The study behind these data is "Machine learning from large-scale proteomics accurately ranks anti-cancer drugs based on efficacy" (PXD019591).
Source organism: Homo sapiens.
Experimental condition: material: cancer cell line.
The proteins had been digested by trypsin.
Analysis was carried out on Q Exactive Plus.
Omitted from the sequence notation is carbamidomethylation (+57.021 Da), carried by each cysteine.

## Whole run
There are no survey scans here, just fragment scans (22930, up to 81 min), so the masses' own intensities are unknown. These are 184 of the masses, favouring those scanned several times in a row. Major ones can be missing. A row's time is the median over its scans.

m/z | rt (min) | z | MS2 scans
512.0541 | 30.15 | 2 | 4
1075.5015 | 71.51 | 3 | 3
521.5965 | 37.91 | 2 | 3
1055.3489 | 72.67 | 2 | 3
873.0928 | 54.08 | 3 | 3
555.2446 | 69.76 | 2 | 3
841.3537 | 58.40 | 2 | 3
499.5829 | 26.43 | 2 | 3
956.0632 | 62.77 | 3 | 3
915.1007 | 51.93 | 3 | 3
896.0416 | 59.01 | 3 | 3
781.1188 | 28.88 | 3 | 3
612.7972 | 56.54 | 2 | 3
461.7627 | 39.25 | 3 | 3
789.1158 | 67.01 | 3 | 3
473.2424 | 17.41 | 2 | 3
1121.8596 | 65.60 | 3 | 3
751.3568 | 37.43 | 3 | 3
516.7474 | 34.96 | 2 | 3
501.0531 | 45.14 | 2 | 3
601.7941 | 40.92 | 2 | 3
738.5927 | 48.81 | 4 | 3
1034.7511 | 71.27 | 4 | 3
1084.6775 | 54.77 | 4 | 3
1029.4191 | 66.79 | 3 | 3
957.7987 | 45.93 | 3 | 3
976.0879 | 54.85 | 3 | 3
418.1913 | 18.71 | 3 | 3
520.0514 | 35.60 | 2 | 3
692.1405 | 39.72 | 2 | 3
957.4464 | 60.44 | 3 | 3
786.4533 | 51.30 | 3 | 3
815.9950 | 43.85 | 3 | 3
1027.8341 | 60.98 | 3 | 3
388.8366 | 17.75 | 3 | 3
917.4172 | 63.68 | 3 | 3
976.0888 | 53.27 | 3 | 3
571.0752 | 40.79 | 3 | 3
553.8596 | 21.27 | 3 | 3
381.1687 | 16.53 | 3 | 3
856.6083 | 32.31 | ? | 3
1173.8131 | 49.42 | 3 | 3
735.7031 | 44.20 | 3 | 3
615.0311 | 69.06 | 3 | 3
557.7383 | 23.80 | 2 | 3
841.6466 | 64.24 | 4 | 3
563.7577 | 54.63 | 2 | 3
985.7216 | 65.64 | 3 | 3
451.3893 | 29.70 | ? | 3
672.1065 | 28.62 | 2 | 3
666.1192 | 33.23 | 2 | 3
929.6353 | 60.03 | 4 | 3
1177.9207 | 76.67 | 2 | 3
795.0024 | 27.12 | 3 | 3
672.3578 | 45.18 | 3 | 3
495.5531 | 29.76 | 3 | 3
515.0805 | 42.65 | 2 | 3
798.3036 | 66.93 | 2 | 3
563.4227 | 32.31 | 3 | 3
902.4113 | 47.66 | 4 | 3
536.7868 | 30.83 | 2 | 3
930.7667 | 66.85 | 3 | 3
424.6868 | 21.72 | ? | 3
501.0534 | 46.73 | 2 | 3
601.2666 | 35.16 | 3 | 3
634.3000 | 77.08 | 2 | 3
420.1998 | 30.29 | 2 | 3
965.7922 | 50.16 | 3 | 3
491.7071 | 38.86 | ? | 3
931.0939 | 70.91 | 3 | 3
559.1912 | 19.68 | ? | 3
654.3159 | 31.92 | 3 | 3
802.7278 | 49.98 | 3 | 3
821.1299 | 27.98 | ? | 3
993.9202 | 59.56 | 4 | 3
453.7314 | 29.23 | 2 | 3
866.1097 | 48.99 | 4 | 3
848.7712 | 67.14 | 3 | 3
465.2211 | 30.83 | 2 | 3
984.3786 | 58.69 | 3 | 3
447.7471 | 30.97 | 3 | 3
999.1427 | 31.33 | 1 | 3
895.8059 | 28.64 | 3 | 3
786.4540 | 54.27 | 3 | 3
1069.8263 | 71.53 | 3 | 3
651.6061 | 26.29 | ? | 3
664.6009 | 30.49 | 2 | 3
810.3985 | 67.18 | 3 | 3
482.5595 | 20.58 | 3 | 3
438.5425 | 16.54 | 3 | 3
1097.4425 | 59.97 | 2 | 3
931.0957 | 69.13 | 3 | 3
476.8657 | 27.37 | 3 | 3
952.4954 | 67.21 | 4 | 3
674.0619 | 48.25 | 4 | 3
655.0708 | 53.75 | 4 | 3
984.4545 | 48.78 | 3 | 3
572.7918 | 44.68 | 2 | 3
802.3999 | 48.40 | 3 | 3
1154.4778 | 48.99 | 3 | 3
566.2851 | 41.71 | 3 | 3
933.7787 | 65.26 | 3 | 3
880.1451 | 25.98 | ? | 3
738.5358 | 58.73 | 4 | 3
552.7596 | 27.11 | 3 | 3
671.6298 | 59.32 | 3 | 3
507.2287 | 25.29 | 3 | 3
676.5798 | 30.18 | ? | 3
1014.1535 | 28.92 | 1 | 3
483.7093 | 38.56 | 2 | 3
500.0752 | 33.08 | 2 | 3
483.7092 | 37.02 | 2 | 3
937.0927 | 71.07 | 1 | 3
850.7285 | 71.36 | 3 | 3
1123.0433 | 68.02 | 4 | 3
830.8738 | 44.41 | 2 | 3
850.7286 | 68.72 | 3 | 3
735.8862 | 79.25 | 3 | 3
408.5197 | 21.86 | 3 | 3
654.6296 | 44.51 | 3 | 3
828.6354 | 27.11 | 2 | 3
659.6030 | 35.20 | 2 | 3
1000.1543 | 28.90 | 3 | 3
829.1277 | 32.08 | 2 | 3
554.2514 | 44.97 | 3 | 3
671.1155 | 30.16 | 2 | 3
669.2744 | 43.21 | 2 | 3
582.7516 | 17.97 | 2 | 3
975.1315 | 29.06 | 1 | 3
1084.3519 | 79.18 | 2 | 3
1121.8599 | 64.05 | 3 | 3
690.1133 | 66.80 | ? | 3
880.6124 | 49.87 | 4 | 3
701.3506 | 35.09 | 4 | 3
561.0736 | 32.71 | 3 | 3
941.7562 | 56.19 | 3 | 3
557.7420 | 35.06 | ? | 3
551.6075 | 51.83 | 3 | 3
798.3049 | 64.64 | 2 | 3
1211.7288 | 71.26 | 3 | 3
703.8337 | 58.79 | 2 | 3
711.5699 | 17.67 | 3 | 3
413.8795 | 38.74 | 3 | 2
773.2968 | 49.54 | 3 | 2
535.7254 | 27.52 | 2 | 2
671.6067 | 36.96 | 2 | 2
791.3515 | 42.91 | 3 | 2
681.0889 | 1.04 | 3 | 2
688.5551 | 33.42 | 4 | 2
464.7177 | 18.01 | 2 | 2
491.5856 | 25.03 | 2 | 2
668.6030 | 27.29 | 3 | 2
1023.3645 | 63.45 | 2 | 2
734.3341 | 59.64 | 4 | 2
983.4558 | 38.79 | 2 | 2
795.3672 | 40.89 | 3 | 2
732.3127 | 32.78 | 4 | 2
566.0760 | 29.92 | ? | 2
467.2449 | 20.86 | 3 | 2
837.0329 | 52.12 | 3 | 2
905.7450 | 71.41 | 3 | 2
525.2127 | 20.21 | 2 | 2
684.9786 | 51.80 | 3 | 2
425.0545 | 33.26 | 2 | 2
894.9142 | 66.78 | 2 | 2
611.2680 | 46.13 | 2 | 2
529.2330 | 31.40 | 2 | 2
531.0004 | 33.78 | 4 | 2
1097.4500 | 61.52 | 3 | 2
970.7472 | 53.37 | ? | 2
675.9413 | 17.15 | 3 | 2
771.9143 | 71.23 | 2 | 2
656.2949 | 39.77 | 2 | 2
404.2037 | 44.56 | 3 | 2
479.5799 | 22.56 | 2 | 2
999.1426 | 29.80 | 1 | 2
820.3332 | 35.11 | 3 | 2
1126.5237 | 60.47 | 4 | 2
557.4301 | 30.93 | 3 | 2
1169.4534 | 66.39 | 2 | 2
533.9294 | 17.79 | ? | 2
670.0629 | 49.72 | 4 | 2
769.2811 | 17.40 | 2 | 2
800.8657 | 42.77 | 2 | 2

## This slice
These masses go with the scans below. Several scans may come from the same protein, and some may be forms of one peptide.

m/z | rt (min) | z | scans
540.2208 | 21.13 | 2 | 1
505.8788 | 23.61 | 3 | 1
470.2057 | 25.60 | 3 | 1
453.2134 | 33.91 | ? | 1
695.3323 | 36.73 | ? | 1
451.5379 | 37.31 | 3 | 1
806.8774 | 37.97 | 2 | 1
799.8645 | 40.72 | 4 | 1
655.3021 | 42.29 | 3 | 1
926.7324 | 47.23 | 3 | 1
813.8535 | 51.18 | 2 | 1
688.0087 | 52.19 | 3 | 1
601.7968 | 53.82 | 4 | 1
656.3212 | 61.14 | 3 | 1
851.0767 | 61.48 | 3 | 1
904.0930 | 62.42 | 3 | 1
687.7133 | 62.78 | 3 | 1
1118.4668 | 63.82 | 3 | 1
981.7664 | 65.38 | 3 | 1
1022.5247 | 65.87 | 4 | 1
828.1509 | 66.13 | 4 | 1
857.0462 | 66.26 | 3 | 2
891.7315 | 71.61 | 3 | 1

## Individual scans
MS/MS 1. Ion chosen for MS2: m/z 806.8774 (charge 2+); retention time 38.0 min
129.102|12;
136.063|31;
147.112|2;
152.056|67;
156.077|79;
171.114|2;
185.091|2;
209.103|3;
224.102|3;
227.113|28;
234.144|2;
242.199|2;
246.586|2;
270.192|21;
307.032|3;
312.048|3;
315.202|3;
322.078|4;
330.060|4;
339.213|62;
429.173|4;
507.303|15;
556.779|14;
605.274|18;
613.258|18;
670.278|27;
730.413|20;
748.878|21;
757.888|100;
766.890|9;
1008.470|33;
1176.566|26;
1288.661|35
ID: RLS(ph)PAPQLGPSSDAH
Certainty: secure
Source protein: SUN domain-containing protein 2 (SUN2, Q9UH99)
Peak identities:
mz,ion
156.08,y1+
171.11,internal LG
185.09,internal PS
209.10,y2-H2O+
227.11,y2+
242.20,a2+
270.19,b2+
339.21,b3-H3PO4+
429.17,y4+
507.30,b5-H3PO4+
605.27,b5+
613.26,y6+
670.28,y7+
757.89,prec-H3PO4++
1008.47,y10+
1176.57,y12+
1288.66,b13-H3PO4+

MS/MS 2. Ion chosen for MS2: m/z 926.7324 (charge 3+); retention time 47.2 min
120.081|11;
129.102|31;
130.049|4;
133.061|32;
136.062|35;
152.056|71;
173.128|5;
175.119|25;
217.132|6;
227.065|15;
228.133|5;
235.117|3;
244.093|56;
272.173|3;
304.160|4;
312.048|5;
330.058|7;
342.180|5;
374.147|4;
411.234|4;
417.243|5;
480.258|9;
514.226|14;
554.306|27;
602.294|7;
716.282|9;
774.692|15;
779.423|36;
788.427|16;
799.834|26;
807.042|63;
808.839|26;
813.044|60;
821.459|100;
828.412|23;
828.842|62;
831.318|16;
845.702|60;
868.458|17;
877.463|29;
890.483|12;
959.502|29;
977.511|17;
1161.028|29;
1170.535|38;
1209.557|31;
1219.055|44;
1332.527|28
ID: DQPPFGDSDDSVEADKSS(ph)PGIHLER
Certainty: probable
Source protein: Mediator of DNA damage checkpoint protein 1 (MDC1, Q14676)
Peak identities:
mz,ion
120.08,imm(F)
175.12,y1+
227.07,b2-NH3+
244.09,b2+
304.16,y2+
342.18,internal PPF
411.23,y7++
417.24,y3+
514.23,internal PPFGD
554.31,y4+
602.29,y10++
821.46,y7+
845.70,y23+++
890.48,y8-H3PO4+
977.51,y9-H3PO4+
1170.54,y22-H3PO4++
1219.06,y23-H3PO4++

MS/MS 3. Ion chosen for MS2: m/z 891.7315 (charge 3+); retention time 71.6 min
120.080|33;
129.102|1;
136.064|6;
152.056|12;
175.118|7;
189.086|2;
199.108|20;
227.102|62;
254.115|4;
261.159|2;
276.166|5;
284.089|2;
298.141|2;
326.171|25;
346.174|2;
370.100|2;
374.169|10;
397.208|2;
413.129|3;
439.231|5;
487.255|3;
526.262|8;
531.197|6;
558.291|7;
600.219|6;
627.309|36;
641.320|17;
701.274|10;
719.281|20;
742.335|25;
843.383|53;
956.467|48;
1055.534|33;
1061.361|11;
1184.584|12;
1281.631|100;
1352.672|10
ID: TST(ph)FCGTPEFLAPEVLTDTSYTR
Certainty: uncertain
Alternative assignments: TSTFCGT(ph)PEFLAPEVLTDTSYTR [outside chance]; TS(ph)TFCGTPEFLAPEVLTDTSYTR [outside chance]; T(ph)STFCGTPEFLAPEVLTDTSYTR [outside chance]
Source protein: Serine/threonine-protein kinase N1 (PKN1, Q16512)
Peak identities, assuming the first:
mz,ion
120.08,imm(F)
175.12,y1+
189.09,b2+
199.11,internal TP
227.10,internal PE
261.16,internal FL
276.17,y2+
298.14,internal APE
326.17,internal PEV
370.10,b3+
374.17,internal PEF
397.21,internal APEV
439.23,y3+
487.26,internal PEFL
526.26,y4+
558.29,internal PEFLA
627.31,y5+
641.32,y11++
742.34,y6+
843.38,y7+
956.47,y8+
1055.53,y9+
1061.36,b9+
1184.58,y10+
1281.63,y11+
1352.67,y12+

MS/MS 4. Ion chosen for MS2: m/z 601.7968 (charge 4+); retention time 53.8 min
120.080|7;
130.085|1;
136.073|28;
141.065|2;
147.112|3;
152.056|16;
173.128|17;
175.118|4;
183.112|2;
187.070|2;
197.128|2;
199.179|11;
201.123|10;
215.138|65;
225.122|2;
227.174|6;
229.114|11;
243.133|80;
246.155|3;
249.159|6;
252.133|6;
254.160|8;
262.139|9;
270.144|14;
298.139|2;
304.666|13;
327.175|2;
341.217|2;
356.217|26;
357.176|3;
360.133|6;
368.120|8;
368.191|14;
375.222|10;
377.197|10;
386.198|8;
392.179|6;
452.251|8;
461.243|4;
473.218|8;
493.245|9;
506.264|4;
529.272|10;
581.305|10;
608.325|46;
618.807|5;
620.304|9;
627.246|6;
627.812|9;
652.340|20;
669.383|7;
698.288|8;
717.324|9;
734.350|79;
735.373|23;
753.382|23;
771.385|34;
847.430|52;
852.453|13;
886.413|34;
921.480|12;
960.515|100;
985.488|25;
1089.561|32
ID: PRPTEATVSLS(ph)SLVDYPHQAR
Certainty: uncertain
Alternative assignments: PRPTEATVSLSS(ph)LVDYPHQAR [outside chance]; PRPTEATVS(ph)LSSLVDYPHQAR [outside chance]
Source protein: Rho GTPase-activating protein 45 (ARHGAP45, Q92619)
Peak identities, assuming the first:
mz,ion
136.07,imm(Y)
175.12,y1+
246.16,y2+
254.16,b2+
304.67,y5++
368.12,internal SLS(ph)
368.19,b7-H2O++
377.20,b7++
386.20,y6++
461.24,b9-H2O++
493.25,y8++
581.31,b5+
608.33,y5+
627.81,y11-H3PO4++
652.34,b6+
735.37,b7-H2O+
753.38,b7+
771.39,y6+
852.45,b8+
886.41,y7+
921.48,b9-H2O+
985.49,y8+

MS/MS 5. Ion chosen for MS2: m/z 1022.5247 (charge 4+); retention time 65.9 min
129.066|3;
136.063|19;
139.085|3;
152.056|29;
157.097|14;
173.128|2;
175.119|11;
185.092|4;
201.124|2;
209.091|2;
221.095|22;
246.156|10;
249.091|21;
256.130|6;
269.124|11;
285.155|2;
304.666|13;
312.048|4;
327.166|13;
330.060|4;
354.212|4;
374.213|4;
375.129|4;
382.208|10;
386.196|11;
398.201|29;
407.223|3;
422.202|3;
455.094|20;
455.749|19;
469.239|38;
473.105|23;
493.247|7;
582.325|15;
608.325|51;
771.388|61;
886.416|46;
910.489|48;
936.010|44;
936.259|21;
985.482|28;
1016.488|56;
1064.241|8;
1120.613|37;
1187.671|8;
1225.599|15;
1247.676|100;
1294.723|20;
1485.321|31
ID: M(ox)TPGNLGIVFGPTLLRPRPTEATVSLS(ph)SLVDYPHQAR
Certainty: outside chance
Alternative assignments: M(ox)TPGNLGIVFGPTLLRPRPTEATVSLSS(ph)LVDYPHQAR [outside chance]; M(ox)TPGNLGIVFGPTLLRPRPTEATVS(ph)LSSLVDYPHQAR [outside chance]; M(ox)TPGNLGIVFGPTLLRPRPTEAT(ph)VSLSSLVDYPHQAR [outside chance]
Source protein: Rho GTPase-activating protein 45 (ARHGAP45, Q92619), if the peptide is right
Peak identities, assuming the first:
mz,ion
175.12,y1+
185.09,b2-CH4SO+
221.10,a2+
246.16,y2+
249.09,b2+
256.13,internal TPG
269.12,internal PGN
285.16,internal GNL
304.67,y5++
374.21,y3+
382.21,internal PGNL
386.20,y6++
493.25,y8++
608.33,y5+
771.39,y6+
886.42,y7+
985.48,y8+

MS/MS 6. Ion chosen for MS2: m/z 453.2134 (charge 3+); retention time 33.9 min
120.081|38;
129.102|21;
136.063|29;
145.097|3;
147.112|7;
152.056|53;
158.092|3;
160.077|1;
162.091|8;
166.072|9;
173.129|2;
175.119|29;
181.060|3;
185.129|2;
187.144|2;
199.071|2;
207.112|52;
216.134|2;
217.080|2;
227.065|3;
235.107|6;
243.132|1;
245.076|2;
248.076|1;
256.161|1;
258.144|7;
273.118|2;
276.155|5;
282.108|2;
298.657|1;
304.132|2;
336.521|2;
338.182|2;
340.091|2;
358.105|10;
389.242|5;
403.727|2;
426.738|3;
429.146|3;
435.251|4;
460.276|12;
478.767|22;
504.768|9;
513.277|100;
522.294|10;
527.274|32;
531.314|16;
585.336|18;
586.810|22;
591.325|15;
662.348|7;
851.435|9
ID: SFS(ph)SQRPVVDR
Certainty: secure
Source protein: Protein PRRC2B (PRRC2B, Q5JSZ5)
Peak identities:
mz,ion
120.08,imm(F)
158.09,y1-NH3+
175.12,y1+
207.11,a2+
235.11,b2+
273.12,y2-NH3+
304.13,b3-H3PO4+
426.74,y7-NH3++
435.25,y7++
478.77,y8++
513.28,y9-H3PO4++
585.34,y5+
586.81,y10-H3PO4++

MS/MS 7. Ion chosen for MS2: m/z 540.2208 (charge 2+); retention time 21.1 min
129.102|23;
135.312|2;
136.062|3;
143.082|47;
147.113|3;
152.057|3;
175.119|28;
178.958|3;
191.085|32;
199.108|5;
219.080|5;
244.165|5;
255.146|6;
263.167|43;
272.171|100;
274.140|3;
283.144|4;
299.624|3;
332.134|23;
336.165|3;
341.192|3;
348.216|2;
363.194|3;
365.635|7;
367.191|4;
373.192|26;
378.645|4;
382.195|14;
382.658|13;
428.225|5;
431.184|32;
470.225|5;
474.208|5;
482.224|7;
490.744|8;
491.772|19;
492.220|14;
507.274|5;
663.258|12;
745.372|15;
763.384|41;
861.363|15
ID: SMPTHSS(ph)PR
Certainty: probable
Source protein: CLIP-associating protein 2 (CLASP2, O75122)
Peak identities:
mz,ion
175.12,y1+
191.09,a2+
199.11,internal PT
219.08,b2+
255.15,y2-NH3+
272.17,y2+
283.14,y5-H3PO4++
332.13,y5++
336.17,internal PTH
341.19,y3-H3PO4+
382.20,y7-H3PO4++
382.66,y6++
428.23,y4-H3PO4+
431.18,y7++
663.26,y5+
763.38,y7-H3PO4+
861.36,y7+

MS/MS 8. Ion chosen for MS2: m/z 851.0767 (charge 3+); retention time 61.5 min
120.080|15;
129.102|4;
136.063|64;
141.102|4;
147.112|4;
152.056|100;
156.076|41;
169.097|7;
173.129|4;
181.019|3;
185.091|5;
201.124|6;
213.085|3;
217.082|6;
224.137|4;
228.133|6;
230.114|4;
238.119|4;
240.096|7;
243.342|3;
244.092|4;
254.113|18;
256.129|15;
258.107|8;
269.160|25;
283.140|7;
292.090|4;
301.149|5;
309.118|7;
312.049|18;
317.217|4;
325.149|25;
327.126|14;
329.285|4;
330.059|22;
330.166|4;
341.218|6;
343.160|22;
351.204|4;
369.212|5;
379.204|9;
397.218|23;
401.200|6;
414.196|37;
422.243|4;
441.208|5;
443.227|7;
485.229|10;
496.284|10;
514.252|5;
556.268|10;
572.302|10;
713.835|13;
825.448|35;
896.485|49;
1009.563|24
ID: EQS(ph)PSQHGKDPASLLASELVQLH
Certainty: favoured
Alternative assignments: EQSPSQHGKDPAS(ph)LLASELVQLH [outside chance]; EQSPS(ph)QHGKDPASLLASELVQLH [outside chance]
Source protein: Calmodulin-regulated spectrin-associated protein 1 (CAMSAP1, Q5T5Y3)
Peak identities, assuming the first:
mz,ion
156.08,y1+
230.11,a2+
238.12,internal PAS-H2O
240.10,b2-H2O+
256.13,internal PAS
258.11,b2+
269.16,y2+
301.15,internal GKD
327.13,b3-H3PO4+
330.17,internal SEL
341.22,internal LVQ
369.21,internal PASL
397.22,y3+
401.20,internal LASE
496.28,y4+
825.45,y7+
896.49,y8+
1009.56,y9+

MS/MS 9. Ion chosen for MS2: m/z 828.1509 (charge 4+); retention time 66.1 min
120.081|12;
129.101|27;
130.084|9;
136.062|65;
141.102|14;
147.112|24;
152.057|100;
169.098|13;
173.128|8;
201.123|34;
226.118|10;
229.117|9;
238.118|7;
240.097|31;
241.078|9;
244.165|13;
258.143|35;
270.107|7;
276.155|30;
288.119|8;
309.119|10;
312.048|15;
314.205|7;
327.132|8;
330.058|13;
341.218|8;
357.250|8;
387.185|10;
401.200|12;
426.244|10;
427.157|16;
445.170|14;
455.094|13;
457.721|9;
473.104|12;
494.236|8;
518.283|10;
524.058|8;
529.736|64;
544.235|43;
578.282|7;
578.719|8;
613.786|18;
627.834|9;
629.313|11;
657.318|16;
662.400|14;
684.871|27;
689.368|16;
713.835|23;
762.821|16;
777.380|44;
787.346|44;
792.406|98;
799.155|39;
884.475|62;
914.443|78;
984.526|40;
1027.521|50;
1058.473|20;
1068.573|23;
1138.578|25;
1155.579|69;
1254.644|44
ID: EQS(ph)PSQHGKDPASLLASELVQLHMQLEEK
Certainty: favoured
Alternative assignments: EQSPS(ph)QHGKDPASLLASELVQLHMQLEEK [outside chance]
Source protein: Calmodulin-regulated spectrin-associated protein 1 (CAMSAP1, Q5T5Y3)
Peak identities, assuming the first:
mz,ion
129.10,y1-H2O+
130.08,y1-NH3+
141.10,internal PA-CO
147.11,y1+
169.10,internal PA
173.13,internal SL-CO
201.12,internal SL
240.10,b2-H2O+
241.08,b2-NH3+
258.14,y2-H2O+
270.11,internal ASE-H2O
276.16,y2+
288.12,internal ASE
314.21,internal SLL
327.13,b3-H3PO4+
341.22,internal LVQ
387.19,y3-H2O+
401.20,internal LASE
457.72,y7++
518.28,y4+
578.72,b10-H2O++
627.83,y10++
629.31,y5-NH3+
762.82,b14-H2O++
777.38,y6+
792.41,y13++
884.48,y15++
914.44,y7+
984.53,y17++
1027.52,y8+
1068.57,y19++
1155.58,y9+
1254.64,y10+

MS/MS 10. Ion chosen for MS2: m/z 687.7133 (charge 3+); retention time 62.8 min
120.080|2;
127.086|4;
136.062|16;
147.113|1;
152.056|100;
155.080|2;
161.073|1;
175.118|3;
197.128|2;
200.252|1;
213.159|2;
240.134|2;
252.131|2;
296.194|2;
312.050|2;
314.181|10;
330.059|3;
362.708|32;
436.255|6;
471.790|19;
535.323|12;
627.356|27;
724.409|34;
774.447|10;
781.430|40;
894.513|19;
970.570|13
ID: APAPVVLGS(ph)PVVLGPPVGQAR
Certainty: secure
Source protein: Zinc finger protein 574 (ZNF574, Q6ZN55)
Peak identities:
mz,ion
127.09,internal GP-CO
155.08,internal GP
175.12,y1+
197.13,internal PV
213.16,internal VL
240.13,b3+
252.13,internal GPP
296.19,internal PVV
314.18,y6++
362.71,y7++
436.26,b5+
535.32,b6+
627.36,y6+
724.41,y7+
774.45,b9-H3PO4+
781.43,y8+
894.51,y9+
970.57,b11-H3PO4+

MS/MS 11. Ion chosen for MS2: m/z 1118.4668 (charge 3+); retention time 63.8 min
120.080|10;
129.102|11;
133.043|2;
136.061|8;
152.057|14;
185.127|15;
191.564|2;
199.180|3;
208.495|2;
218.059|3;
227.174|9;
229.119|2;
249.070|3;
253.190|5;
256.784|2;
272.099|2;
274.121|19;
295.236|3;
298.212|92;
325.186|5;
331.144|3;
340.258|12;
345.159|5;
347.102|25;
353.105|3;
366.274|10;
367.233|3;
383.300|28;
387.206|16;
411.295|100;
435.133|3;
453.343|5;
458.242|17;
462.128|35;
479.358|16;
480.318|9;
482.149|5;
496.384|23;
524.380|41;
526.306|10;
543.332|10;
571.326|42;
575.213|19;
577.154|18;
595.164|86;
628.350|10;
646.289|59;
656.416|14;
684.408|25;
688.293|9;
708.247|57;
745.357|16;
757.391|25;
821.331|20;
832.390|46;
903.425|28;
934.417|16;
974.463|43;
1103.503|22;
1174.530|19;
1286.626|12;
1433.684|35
ID: KVPVQEIDDDFFPS(ph)S(ph)GEEAEAASVGEGGGGGR
Certainty: probable
Source protein: DNA excision repair protein ERCC-6 (ERCC6, Q03468)
Peak identities:
mz,ion
120.08,imm(F)
325.19,internal PVQ
646.29,y8+
745.36,y9+
832.39,y10+
903.43,y11+
974.46,y12+
1103.50,y13+
1286.63,b11+
1433.68,b12+

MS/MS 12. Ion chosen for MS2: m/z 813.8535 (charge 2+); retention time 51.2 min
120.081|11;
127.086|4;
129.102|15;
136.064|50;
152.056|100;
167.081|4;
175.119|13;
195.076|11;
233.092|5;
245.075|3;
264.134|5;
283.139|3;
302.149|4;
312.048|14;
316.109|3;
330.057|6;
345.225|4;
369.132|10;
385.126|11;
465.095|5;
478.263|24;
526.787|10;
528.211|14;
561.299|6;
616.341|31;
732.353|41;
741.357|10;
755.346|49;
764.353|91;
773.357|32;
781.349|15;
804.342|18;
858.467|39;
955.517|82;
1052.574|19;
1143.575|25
ID: EDYS(ph)PPPSLSEVAR
Certainty: secure
Source protein: Nipped-B-like protein (NIPBL, Q6KC79)
Peak identities:
mz,ion
175.12,y1+
245.08,b2+
345.23,y3+
478.26,y9++
526.79,y10++
561.30,y5+
858.47,y8+
955.52,y9+
1052.57,y10+

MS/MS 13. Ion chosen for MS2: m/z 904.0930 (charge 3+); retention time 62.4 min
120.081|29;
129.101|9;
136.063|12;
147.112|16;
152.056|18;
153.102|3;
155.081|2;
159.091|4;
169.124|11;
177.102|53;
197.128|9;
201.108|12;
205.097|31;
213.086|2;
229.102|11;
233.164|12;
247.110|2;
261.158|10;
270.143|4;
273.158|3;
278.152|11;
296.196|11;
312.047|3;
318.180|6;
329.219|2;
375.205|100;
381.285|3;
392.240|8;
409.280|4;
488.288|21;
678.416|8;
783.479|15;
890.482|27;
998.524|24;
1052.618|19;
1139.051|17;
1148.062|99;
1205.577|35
ID: GFIDS(ph)DTDAEEERIPATPVVIPMK
Certainty: probable
Source protein: Mediator of DNA damage checkpoint protein 1 (MDC1, Q14676)
Peak identities:
mz,ion
120.08,imm(F)
129.10,y1-H2O+
147.11,y1+
177.10,a2+
197.13,internal PV
205.10,b2+
233.16,internal FI-CO
261.16,internal FI
270.14,internal PAT
278.15,y2+
296.20,internal PVV
318.18,b3+
375.21,y3+
392.24,y7++
409.28,internal PVVI
488.29,y4+
783.48,y7+
890.48,y16++
998.52,y18++
1052.62,y10+
1148.06,y21-H3PO4++

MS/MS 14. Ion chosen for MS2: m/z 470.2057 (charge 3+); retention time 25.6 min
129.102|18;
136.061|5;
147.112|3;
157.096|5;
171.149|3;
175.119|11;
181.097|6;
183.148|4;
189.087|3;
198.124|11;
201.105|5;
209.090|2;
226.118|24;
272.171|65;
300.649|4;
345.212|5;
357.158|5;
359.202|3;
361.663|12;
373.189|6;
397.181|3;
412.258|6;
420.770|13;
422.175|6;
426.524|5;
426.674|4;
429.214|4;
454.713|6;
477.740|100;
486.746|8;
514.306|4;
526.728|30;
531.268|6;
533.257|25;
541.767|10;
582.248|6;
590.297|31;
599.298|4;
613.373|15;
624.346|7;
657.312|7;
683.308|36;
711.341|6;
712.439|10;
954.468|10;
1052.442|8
ID: MPQPS(ph)SGRESPR
Certainty: uncertain
Alternative assignments: MPQPSSGRES(ph)PR [outside chance]; MPQPSS(ph)GRESPR [outside chance]
Source protein: Isoform 2 of NADH dehydrogenase [ubiquinone] flavoprotein 3, mitochondrial (NDUFV3, P56181-2) (or a close relative)
Peak identities, assuming the first:
mz,ion
175.12,y1+
198.12,internal PQ-CO
201.11,a2+
226.12,internal PQ
272.17,y2+
357.16,b3+
359.20,y3+
426.52,y11+++
429.21,y8-H3PO4++
477.74,y9-H3PO4++
526.73,y9++
541.77,y10-H3PO4++
582.25,y10-NH3++
590.30,y11-H3PO4++
954.47,y9-H3PO4+
1052.44,y9+

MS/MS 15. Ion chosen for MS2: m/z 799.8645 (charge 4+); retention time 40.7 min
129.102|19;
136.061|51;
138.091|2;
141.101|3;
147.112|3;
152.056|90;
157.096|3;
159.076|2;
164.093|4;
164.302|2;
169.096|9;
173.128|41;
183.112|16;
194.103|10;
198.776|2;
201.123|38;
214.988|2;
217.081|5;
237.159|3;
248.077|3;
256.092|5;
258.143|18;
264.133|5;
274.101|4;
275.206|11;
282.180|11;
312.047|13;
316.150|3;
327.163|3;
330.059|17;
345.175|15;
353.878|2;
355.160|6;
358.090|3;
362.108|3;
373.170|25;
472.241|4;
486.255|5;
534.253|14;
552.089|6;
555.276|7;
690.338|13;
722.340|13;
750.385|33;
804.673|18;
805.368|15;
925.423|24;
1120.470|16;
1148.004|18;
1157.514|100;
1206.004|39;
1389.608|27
ID: VTVDTGVIPASEEKAET(ph)PTAAEDDNEGDKK
Certainty: favoured
Alternative assignments: VTVDTGVIPAS(ph)EEKAETPTAAEDDNEGDKK [outside chance]
Source protein: Eukaryotic translation initiation factor 5B (EIF5B, O60841)
Peak identities, assuming the first:
mz,ion
129.10,y1-H2O+
147.11,y1+
173.13,a2+
183.11,b2-H2O+
201.12,b2+
256.09,internal DTG-H2O
258.14,internal TGV
274.10,internal DTG
275.21,y2+
282.18,b3-H2O+
316.15,internal TVD
373.17,internal VDTG
555.28,b6-H2O+
690.34,y6+
804.67,y22+++
805.37,y7+
1120.47,y10+
1157.51,y22-H3PO4++
1389.61,y13+

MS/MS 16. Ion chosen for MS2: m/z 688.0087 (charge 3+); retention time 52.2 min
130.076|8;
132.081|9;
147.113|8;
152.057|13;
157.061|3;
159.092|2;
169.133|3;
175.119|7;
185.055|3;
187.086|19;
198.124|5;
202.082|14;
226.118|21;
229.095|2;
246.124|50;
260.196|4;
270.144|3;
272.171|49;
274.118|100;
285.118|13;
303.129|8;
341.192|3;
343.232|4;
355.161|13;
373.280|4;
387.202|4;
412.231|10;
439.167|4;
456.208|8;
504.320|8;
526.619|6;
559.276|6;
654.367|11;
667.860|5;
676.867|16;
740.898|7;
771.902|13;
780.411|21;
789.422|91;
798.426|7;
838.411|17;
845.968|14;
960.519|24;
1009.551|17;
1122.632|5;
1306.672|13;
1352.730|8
ID: SWIPQETLNQINKAS(ph)PR
Certainty: secure
Source protein: Translocon-associated protein subunit alpha (SSR1, P43307)
Peak identities:
mz,ion
159.09,imm(W)
175.12,y1+
198.12,internal PQ-CO
226.12,internal PQ
246.12,a2+
272.17,y2+
274.12,b2+
341.19,y3-H3PO4+
355.16,internal PQE
387.20,b3+
412.23,y4-H3PO4+
439.17,y3+
456.21,internal PQET
559.28,y14+++
654.37,y6-H3PO4+
676.87,y12-H3PO4++
740.90,y13-H3PO4++
789.42,y14-H3PO4++
838.41,y14++
845.97,y15-H3PO4++
1009.55,y9-H3PO4+
1122.63,y10-H3PO4+
1352.73,y12-H3PO4+

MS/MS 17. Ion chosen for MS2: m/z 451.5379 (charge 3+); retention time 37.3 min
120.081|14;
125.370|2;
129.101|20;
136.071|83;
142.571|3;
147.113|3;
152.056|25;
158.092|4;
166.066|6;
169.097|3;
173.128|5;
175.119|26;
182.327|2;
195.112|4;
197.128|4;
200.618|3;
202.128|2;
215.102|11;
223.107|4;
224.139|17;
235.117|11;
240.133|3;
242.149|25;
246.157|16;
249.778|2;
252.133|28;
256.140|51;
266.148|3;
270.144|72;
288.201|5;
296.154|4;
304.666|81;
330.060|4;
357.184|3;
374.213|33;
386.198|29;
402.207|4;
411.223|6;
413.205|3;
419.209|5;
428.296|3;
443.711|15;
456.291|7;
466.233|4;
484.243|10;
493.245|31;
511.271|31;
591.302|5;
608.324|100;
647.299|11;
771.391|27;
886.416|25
ID: SS(ph)LVDYPHQAR
Certainty: uncertain
Alternative assignments: S(ph)SLVDYPHQAR [uncertain]
Source protein: Rho GTPase-activating protein 45 (ARHGAP45, Q92619)
Peak identities, assuming the first:
mz,ion
158.09,y1-NH3+
175.12,y1+
215.10,internal VD
235.12,internal PH
246.16,y2+
256.14,y4++
270.14,b3-H3PO4+
296.15,y5-NH3++
304.67,y5++
357.18,y3-NH3+
374.21,y3+
386.20,y6++
443.71,y7++
484.24,b5-H3PO4+
493.25,y8++
511.27,y4+
591.30,y5-NH3+
608.32,y5+
647.30,b6-H3PO4+
771.39,y6+
886.42,y7+

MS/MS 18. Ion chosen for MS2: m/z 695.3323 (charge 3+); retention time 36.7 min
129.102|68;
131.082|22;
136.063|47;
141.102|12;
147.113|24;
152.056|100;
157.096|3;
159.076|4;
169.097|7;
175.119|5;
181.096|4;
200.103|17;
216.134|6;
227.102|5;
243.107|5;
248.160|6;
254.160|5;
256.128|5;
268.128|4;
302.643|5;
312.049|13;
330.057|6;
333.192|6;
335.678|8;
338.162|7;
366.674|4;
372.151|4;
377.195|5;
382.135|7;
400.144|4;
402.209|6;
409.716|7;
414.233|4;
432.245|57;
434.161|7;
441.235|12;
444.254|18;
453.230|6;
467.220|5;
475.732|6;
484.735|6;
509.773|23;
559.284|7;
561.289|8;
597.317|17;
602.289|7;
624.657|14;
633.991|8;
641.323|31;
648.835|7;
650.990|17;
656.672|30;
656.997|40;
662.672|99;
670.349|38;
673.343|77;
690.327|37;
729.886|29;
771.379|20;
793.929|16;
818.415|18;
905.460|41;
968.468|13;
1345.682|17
ID: NS(ph)SEKLPTELSKEEPSTK
Certainty: favoured
Alternative assignments: NSS(ph)EKLPTELSKEEPSTK [outside chance]
Source protein: Coilin (COIL, P38432)
Peak identities, assuming the first:
mz,ion
129.10,y1-H2O+
147.11,y1+
216.13,internal SK
227.10,internal EP
248.16,y2+
400.14,b4-H3PO4+
409.72,y7++
414.23,y4-H2O+
432.25,y4+
441.24,internal LPTE
453.23,y8++
484.74,b9-H3PO4++
509.77,y9++
561.29,y5+
641.32,b6-H3PO4+
648.84,b12-H3PO4++
662.67,prec-H3PO4+++
673.34,y12++
690.33,y6+
729.89,y13++
793.93,y14++
818.42,y7+
905.46,y8+
968.47,b9-H3PO4+
1345.68,y12+

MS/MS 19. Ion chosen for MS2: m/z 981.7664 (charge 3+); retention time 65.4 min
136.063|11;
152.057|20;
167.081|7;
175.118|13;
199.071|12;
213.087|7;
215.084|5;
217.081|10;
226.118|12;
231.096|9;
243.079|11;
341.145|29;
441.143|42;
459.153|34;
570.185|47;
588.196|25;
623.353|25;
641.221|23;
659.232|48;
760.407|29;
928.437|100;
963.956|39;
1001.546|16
ID: (pyro)-QMDTEAAASEAPQDVTY(ph)AQLHSFTLR
Certainty: favoured
Alternative assignments: (pyro)-QMDTEAAASEAPQDVT(ph)YAQLHSFTLR [outside chance]
Source protein: Leukocyte immunoglobulin-like receptor subfamily B member 4 (LILRB4, Q8NHJ6)
Peak identities, assuming the first:
mz,ion
175.12,y1+
199.07,internal DT-H2O
213.09,internal TE-H2O
215.08,a2+
217.08,internal DT
226.12,internal PQ
231.10,internal TE
243.08,b2+
341.15,internal PQD
441.14,b4-H2O+
459.15,b4+
570.19,b5-H2O+
588.20,b5+
623.35,y5+
641.22,b6-H2O+
659.23,b6+
760.41,y6+
928.44,y15++
963.96,y16++
1001.55,y8+

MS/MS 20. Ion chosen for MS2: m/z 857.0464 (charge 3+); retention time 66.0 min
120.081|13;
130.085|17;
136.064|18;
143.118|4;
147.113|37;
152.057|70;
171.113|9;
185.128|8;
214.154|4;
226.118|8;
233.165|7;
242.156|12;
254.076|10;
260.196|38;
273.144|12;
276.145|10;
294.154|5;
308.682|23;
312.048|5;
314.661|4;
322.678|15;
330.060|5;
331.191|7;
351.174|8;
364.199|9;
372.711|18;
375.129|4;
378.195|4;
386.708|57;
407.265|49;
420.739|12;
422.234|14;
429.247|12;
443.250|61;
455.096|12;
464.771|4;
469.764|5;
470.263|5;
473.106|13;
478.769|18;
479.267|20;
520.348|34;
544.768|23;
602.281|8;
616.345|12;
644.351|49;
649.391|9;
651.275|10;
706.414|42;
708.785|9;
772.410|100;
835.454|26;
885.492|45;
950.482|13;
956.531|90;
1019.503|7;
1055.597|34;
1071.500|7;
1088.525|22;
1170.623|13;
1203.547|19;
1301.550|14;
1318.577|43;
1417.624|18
ID: LNTMS(ph)KFTFTDCT(ph)RFDALIK
Certainty: uncertain
Alternative assignments: LNT(ph)MSKFTFTDCT(ph)RFDALIK [outside chance]; LNTMSKFTFT(ph)DCT(ph)RFDALIK [outside chance]; LNTMSKFT(ph)FTDCT(ph)RFDALIK [outside chance]
Source protein: Cytoplasmic dynein 2 heavy chain 1 (DYNC2H1, Q8NCM8)
Peak identities, assuming the first:
mz,ion
120.08,imm(F)
130.09,y1-NH3+
147.11,y1+
260.20,y2+
602.28,y9++
651.28,y10-NH3++
706.41,y6+
1203.55,y9+
1301.55,y10-NH3+
1318.58,y10+

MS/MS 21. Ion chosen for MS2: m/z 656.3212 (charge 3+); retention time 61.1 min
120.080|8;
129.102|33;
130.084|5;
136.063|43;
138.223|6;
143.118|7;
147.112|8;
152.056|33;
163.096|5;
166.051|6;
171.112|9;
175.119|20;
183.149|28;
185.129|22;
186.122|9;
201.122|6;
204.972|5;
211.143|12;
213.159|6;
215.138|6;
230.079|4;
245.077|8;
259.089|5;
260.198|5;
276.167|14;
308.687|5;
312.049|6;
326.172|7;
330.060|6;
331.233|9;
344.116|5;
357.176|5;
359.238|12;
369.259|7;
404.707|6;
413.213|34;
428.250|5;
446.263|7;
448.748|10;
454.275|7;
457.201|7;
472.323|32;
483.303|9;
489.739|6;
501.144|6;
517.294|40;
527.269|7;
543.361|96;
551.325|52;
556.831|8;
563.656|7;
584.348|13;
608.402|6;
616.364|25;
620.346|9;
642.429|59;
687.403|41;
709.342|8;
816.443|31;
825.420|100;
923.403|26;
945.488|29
ID: RVLNTGS(ph)DVEEAVADALK
Certainty: probable
Source protein: CLIP-associating protein 2 (CLASP2, O75122)
Peak identities:
mz,ion
120.08,b2-NH3++
129.10,y1-H2O+
147.11,y1+
260.20,y2+
308.69,y6++
331.23,y3+
357.18,internal AVAD
369.26,b3+
413.21,b8-H3PO4++
428.25,y4-H2O+
446.26,y4+
483.30,b4+
517.29,y5+
527.27,b10-H3PO4++
584.35,b5+
616.36,y6+
687.40,y7+
816.44,y8+
825.42,b8-H3PO4+
923.40,b8+
945.49,y9+

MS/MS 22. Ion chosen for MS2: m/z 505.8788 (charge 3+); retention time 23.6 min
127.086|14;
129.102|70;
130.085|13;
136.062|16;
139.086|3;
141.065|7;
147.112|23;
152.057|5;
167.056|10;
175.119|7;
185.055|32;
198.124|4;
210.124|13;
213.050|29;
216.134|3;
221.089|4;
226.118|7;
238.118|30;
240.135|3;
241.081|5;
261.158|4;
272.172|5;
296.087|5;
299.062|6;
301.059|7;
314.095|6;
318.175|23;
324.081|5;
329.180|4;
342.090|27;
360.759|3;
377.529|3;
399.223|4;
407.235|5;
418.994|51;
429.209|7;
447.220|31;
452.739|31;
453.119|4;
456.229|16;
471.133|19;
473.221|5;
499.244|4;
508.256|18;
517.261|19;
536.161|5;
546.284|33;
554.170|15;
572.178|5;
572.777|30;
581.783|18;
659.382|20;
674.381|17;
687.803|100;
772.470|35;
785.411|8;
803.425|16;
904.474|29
ID: AS(ph)DEETEKVEGNK
Certainty: secure
Source protein: Eukaryotic translation initiation factor 5B (EIF5B, O60841)
Peak identities:
mz,ion
129.10,y1-H2O+
130.09,y1-NH3+
141.07,b2-H3PO4+
147.11,y1+
261.16,y2+
318.18,y3+
329.18,y6-NH3++
429.21,y4-H2O+
447.22,y4+
452.74,y8++
473.22,prec-H3PO4+++
508.26,y9-H2O++
517.26,y9++
546.28,y5+
572.78,y10-H2O++
581.78,y10++
674.38,y6+
785.41,y7-H2O+
803.43,y7+
904.47,y8+

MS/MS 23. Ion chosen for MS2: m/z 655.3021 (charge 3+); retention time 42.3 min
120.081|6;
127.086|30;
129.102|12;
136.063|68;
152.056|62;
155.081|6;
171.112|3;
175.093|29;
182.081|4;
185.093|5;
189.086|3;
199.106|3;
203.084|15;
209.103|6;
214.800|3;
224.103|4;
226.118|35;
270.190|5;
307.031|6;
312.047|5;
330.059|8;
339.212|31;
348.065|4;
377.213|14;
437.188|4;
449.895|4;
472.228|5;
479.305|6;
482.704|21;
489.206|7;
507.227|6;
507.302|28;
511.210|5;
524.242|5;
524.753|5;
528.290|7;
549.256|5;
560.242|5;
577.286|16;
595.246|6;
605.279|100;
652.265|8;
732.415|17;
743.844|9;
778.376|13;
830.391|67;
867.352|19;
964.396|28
Compared with scan 1, the neutral mass is about 351.14 Da heavier. Recurring here: that scan's b2+ and b5+. Shifted by that mass: that scan's y1+ to 507.23 (y4+ here), y6+ to 964.40 (y9+ here).
ID: RLS(ph)PAPQLGPSSDAHTSY
Certainty: secure
Source protein: SUN domain-containing protein 2 (SUN2, Q9UH99)
Peak identities:
mz,ion
127.09,b2-NH3++
155.08,internal GP
171.11,internal LG
182.08,y1+
185.09,internal PS
189.09,internal TS
209.10,internal AH
226.12,internal PQ
270.19,b2+
339.21,b3-H3PO4+
437.19,b3+
482.70,y9++
489.21,y4-H2O+
507.23,y4+
507.30,b5-H3PO4+
511.21,y10++
560.24,y5-H2O+
577.29,a5+
595.25,internal PSSDAH
605.28,b5+
732.42,b7-H3PO4+
830.39,b7+
867.35,y8+
964.40,y9+

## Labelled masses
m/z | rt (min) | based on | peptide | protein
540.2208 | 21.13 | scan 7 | SMPTHSS(ph)PR | CLASP2
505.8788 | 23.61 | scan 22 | AS(ph)DEETEKVEGNK | EIF5B
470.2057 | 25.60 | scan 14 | MPQPS(ph)SGRESPR (site uncertain) | NDUFV3 (or a close relative)
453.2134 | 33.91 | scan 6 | SFS(ph)SQRPVVDR | PRRC2B
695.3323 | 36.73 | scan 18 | NS(ph)SEKLPTELSKEEPSTK (site uncertain) | COIL
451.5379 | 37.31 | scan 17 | SS(ph)LVDYPHQAR (site uncertain) | ARHGAP45
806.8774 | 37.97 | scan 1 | RLS(ph)PAPQLGPSSDAH | SUN2
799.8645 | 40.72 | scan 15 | VTVDTGVIPASEEKAET(ph)PTAAEDDNEGDKK (site uncertain) | EIF5B
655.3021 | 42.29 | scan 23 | RLS(ph)PAPQLGPSSDAHTSY | SUN2
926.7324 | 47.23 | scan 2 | DQPPFGDSDDSVEADKSS(ph)PGIHLER | MDC1
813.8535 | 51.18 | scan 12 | EDYS(ph)PPPSLSEVAR | NIPBL
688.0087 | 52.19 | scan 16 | SWIPQETLNQINKAS(ph)PR | SSR1
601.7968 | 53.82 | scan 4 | PRPTEATVSLS(ph)SLVDYPHQAR (site uncertain) | ARHGAP45
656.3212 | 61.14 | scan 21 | RVLNTGS(ph)DVEEAVADALK | CLASP2
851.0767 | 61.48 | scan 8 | EQS(ph)PSQHGKDPASLLASELVQLH (site uncertain) | CAMSAP1
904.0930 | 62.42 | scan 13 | GFIDS(ph)DTDAEEERIPATPVVIPMK | MDC1
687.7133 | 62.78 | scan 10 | APAPVVLGS(ph)PVVLGPPVGQAR | ZNF574
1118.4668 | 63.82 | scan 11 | KVPVQEIDDDFFPS(ph)S(ph)GEEAEAASVGEGGGGGR | ERCC6
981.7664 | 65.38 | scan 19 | (pyro)-QMDTEAAASEAPQDVTY(ph)AQLHSFTLR (site uncertain) | LILRB4
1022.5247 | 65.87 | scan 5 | M(ox)TPGNLGIVFGPTLLRPRPTEATVSLS(ph)SLVDYPHQAR (only a guess) | ARHGAP45, if the peptide is right
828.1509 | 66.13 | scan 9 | EQS(ph)PSQHGKDPASLLASELVQLHMQLEEK (site uncertain) | CAMSAP1
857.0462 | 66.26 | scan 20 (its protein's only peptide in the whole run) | LNTMS(ph)KFTFTDCT(ph)RFDALIK (site uncertain) | DYNC2H1 (rests on one peptide)
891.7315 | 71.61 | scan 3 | TST(ph)FCGTPEFLAPEVLTDTSYTR (site uncertain) | PKN1

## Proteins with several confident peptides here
- Scans 1 and 23: 2 peptides of SUN domain-containing protein 2 (SUN2, Q9UH99). These scans cover residues 52-69 of its 717 residues.
- Scans 2 and 13: 2 peptides of Mediator of DNA damage checkpoint protein 1 (MDC1, Q14676). These scans cover residues 325-348 and 488-512 of its 2089 residues.
- Scans 4 and 17: 2 peptides of Rho GTPase-activating protein 45 (ARHGAP45, Q92619). These scans cover residues 941-961 of its 1136 residues. Scan 5 may belong here too.
- Scans 7 and 21: 2 peptides of CLIP-associating protein 2 (CLASP2, O75122). These scans cover residues 590-607 and 1007-1015 of its 1294 residues.
- Scans 8 and 9: 2 peptides of Calmodulin-regulated spectrin-associated protein 1 (CAMSAP1, Q5T5Y3). These scans cover residues 860-888 of its 1602 residues.
- Scans 15 and 22: 2 peptides of Eukaryotic translation initiation factor 5B (EIF5B, O60841). These scans cover residues 285-314 and 510-522 of its 1220 residues.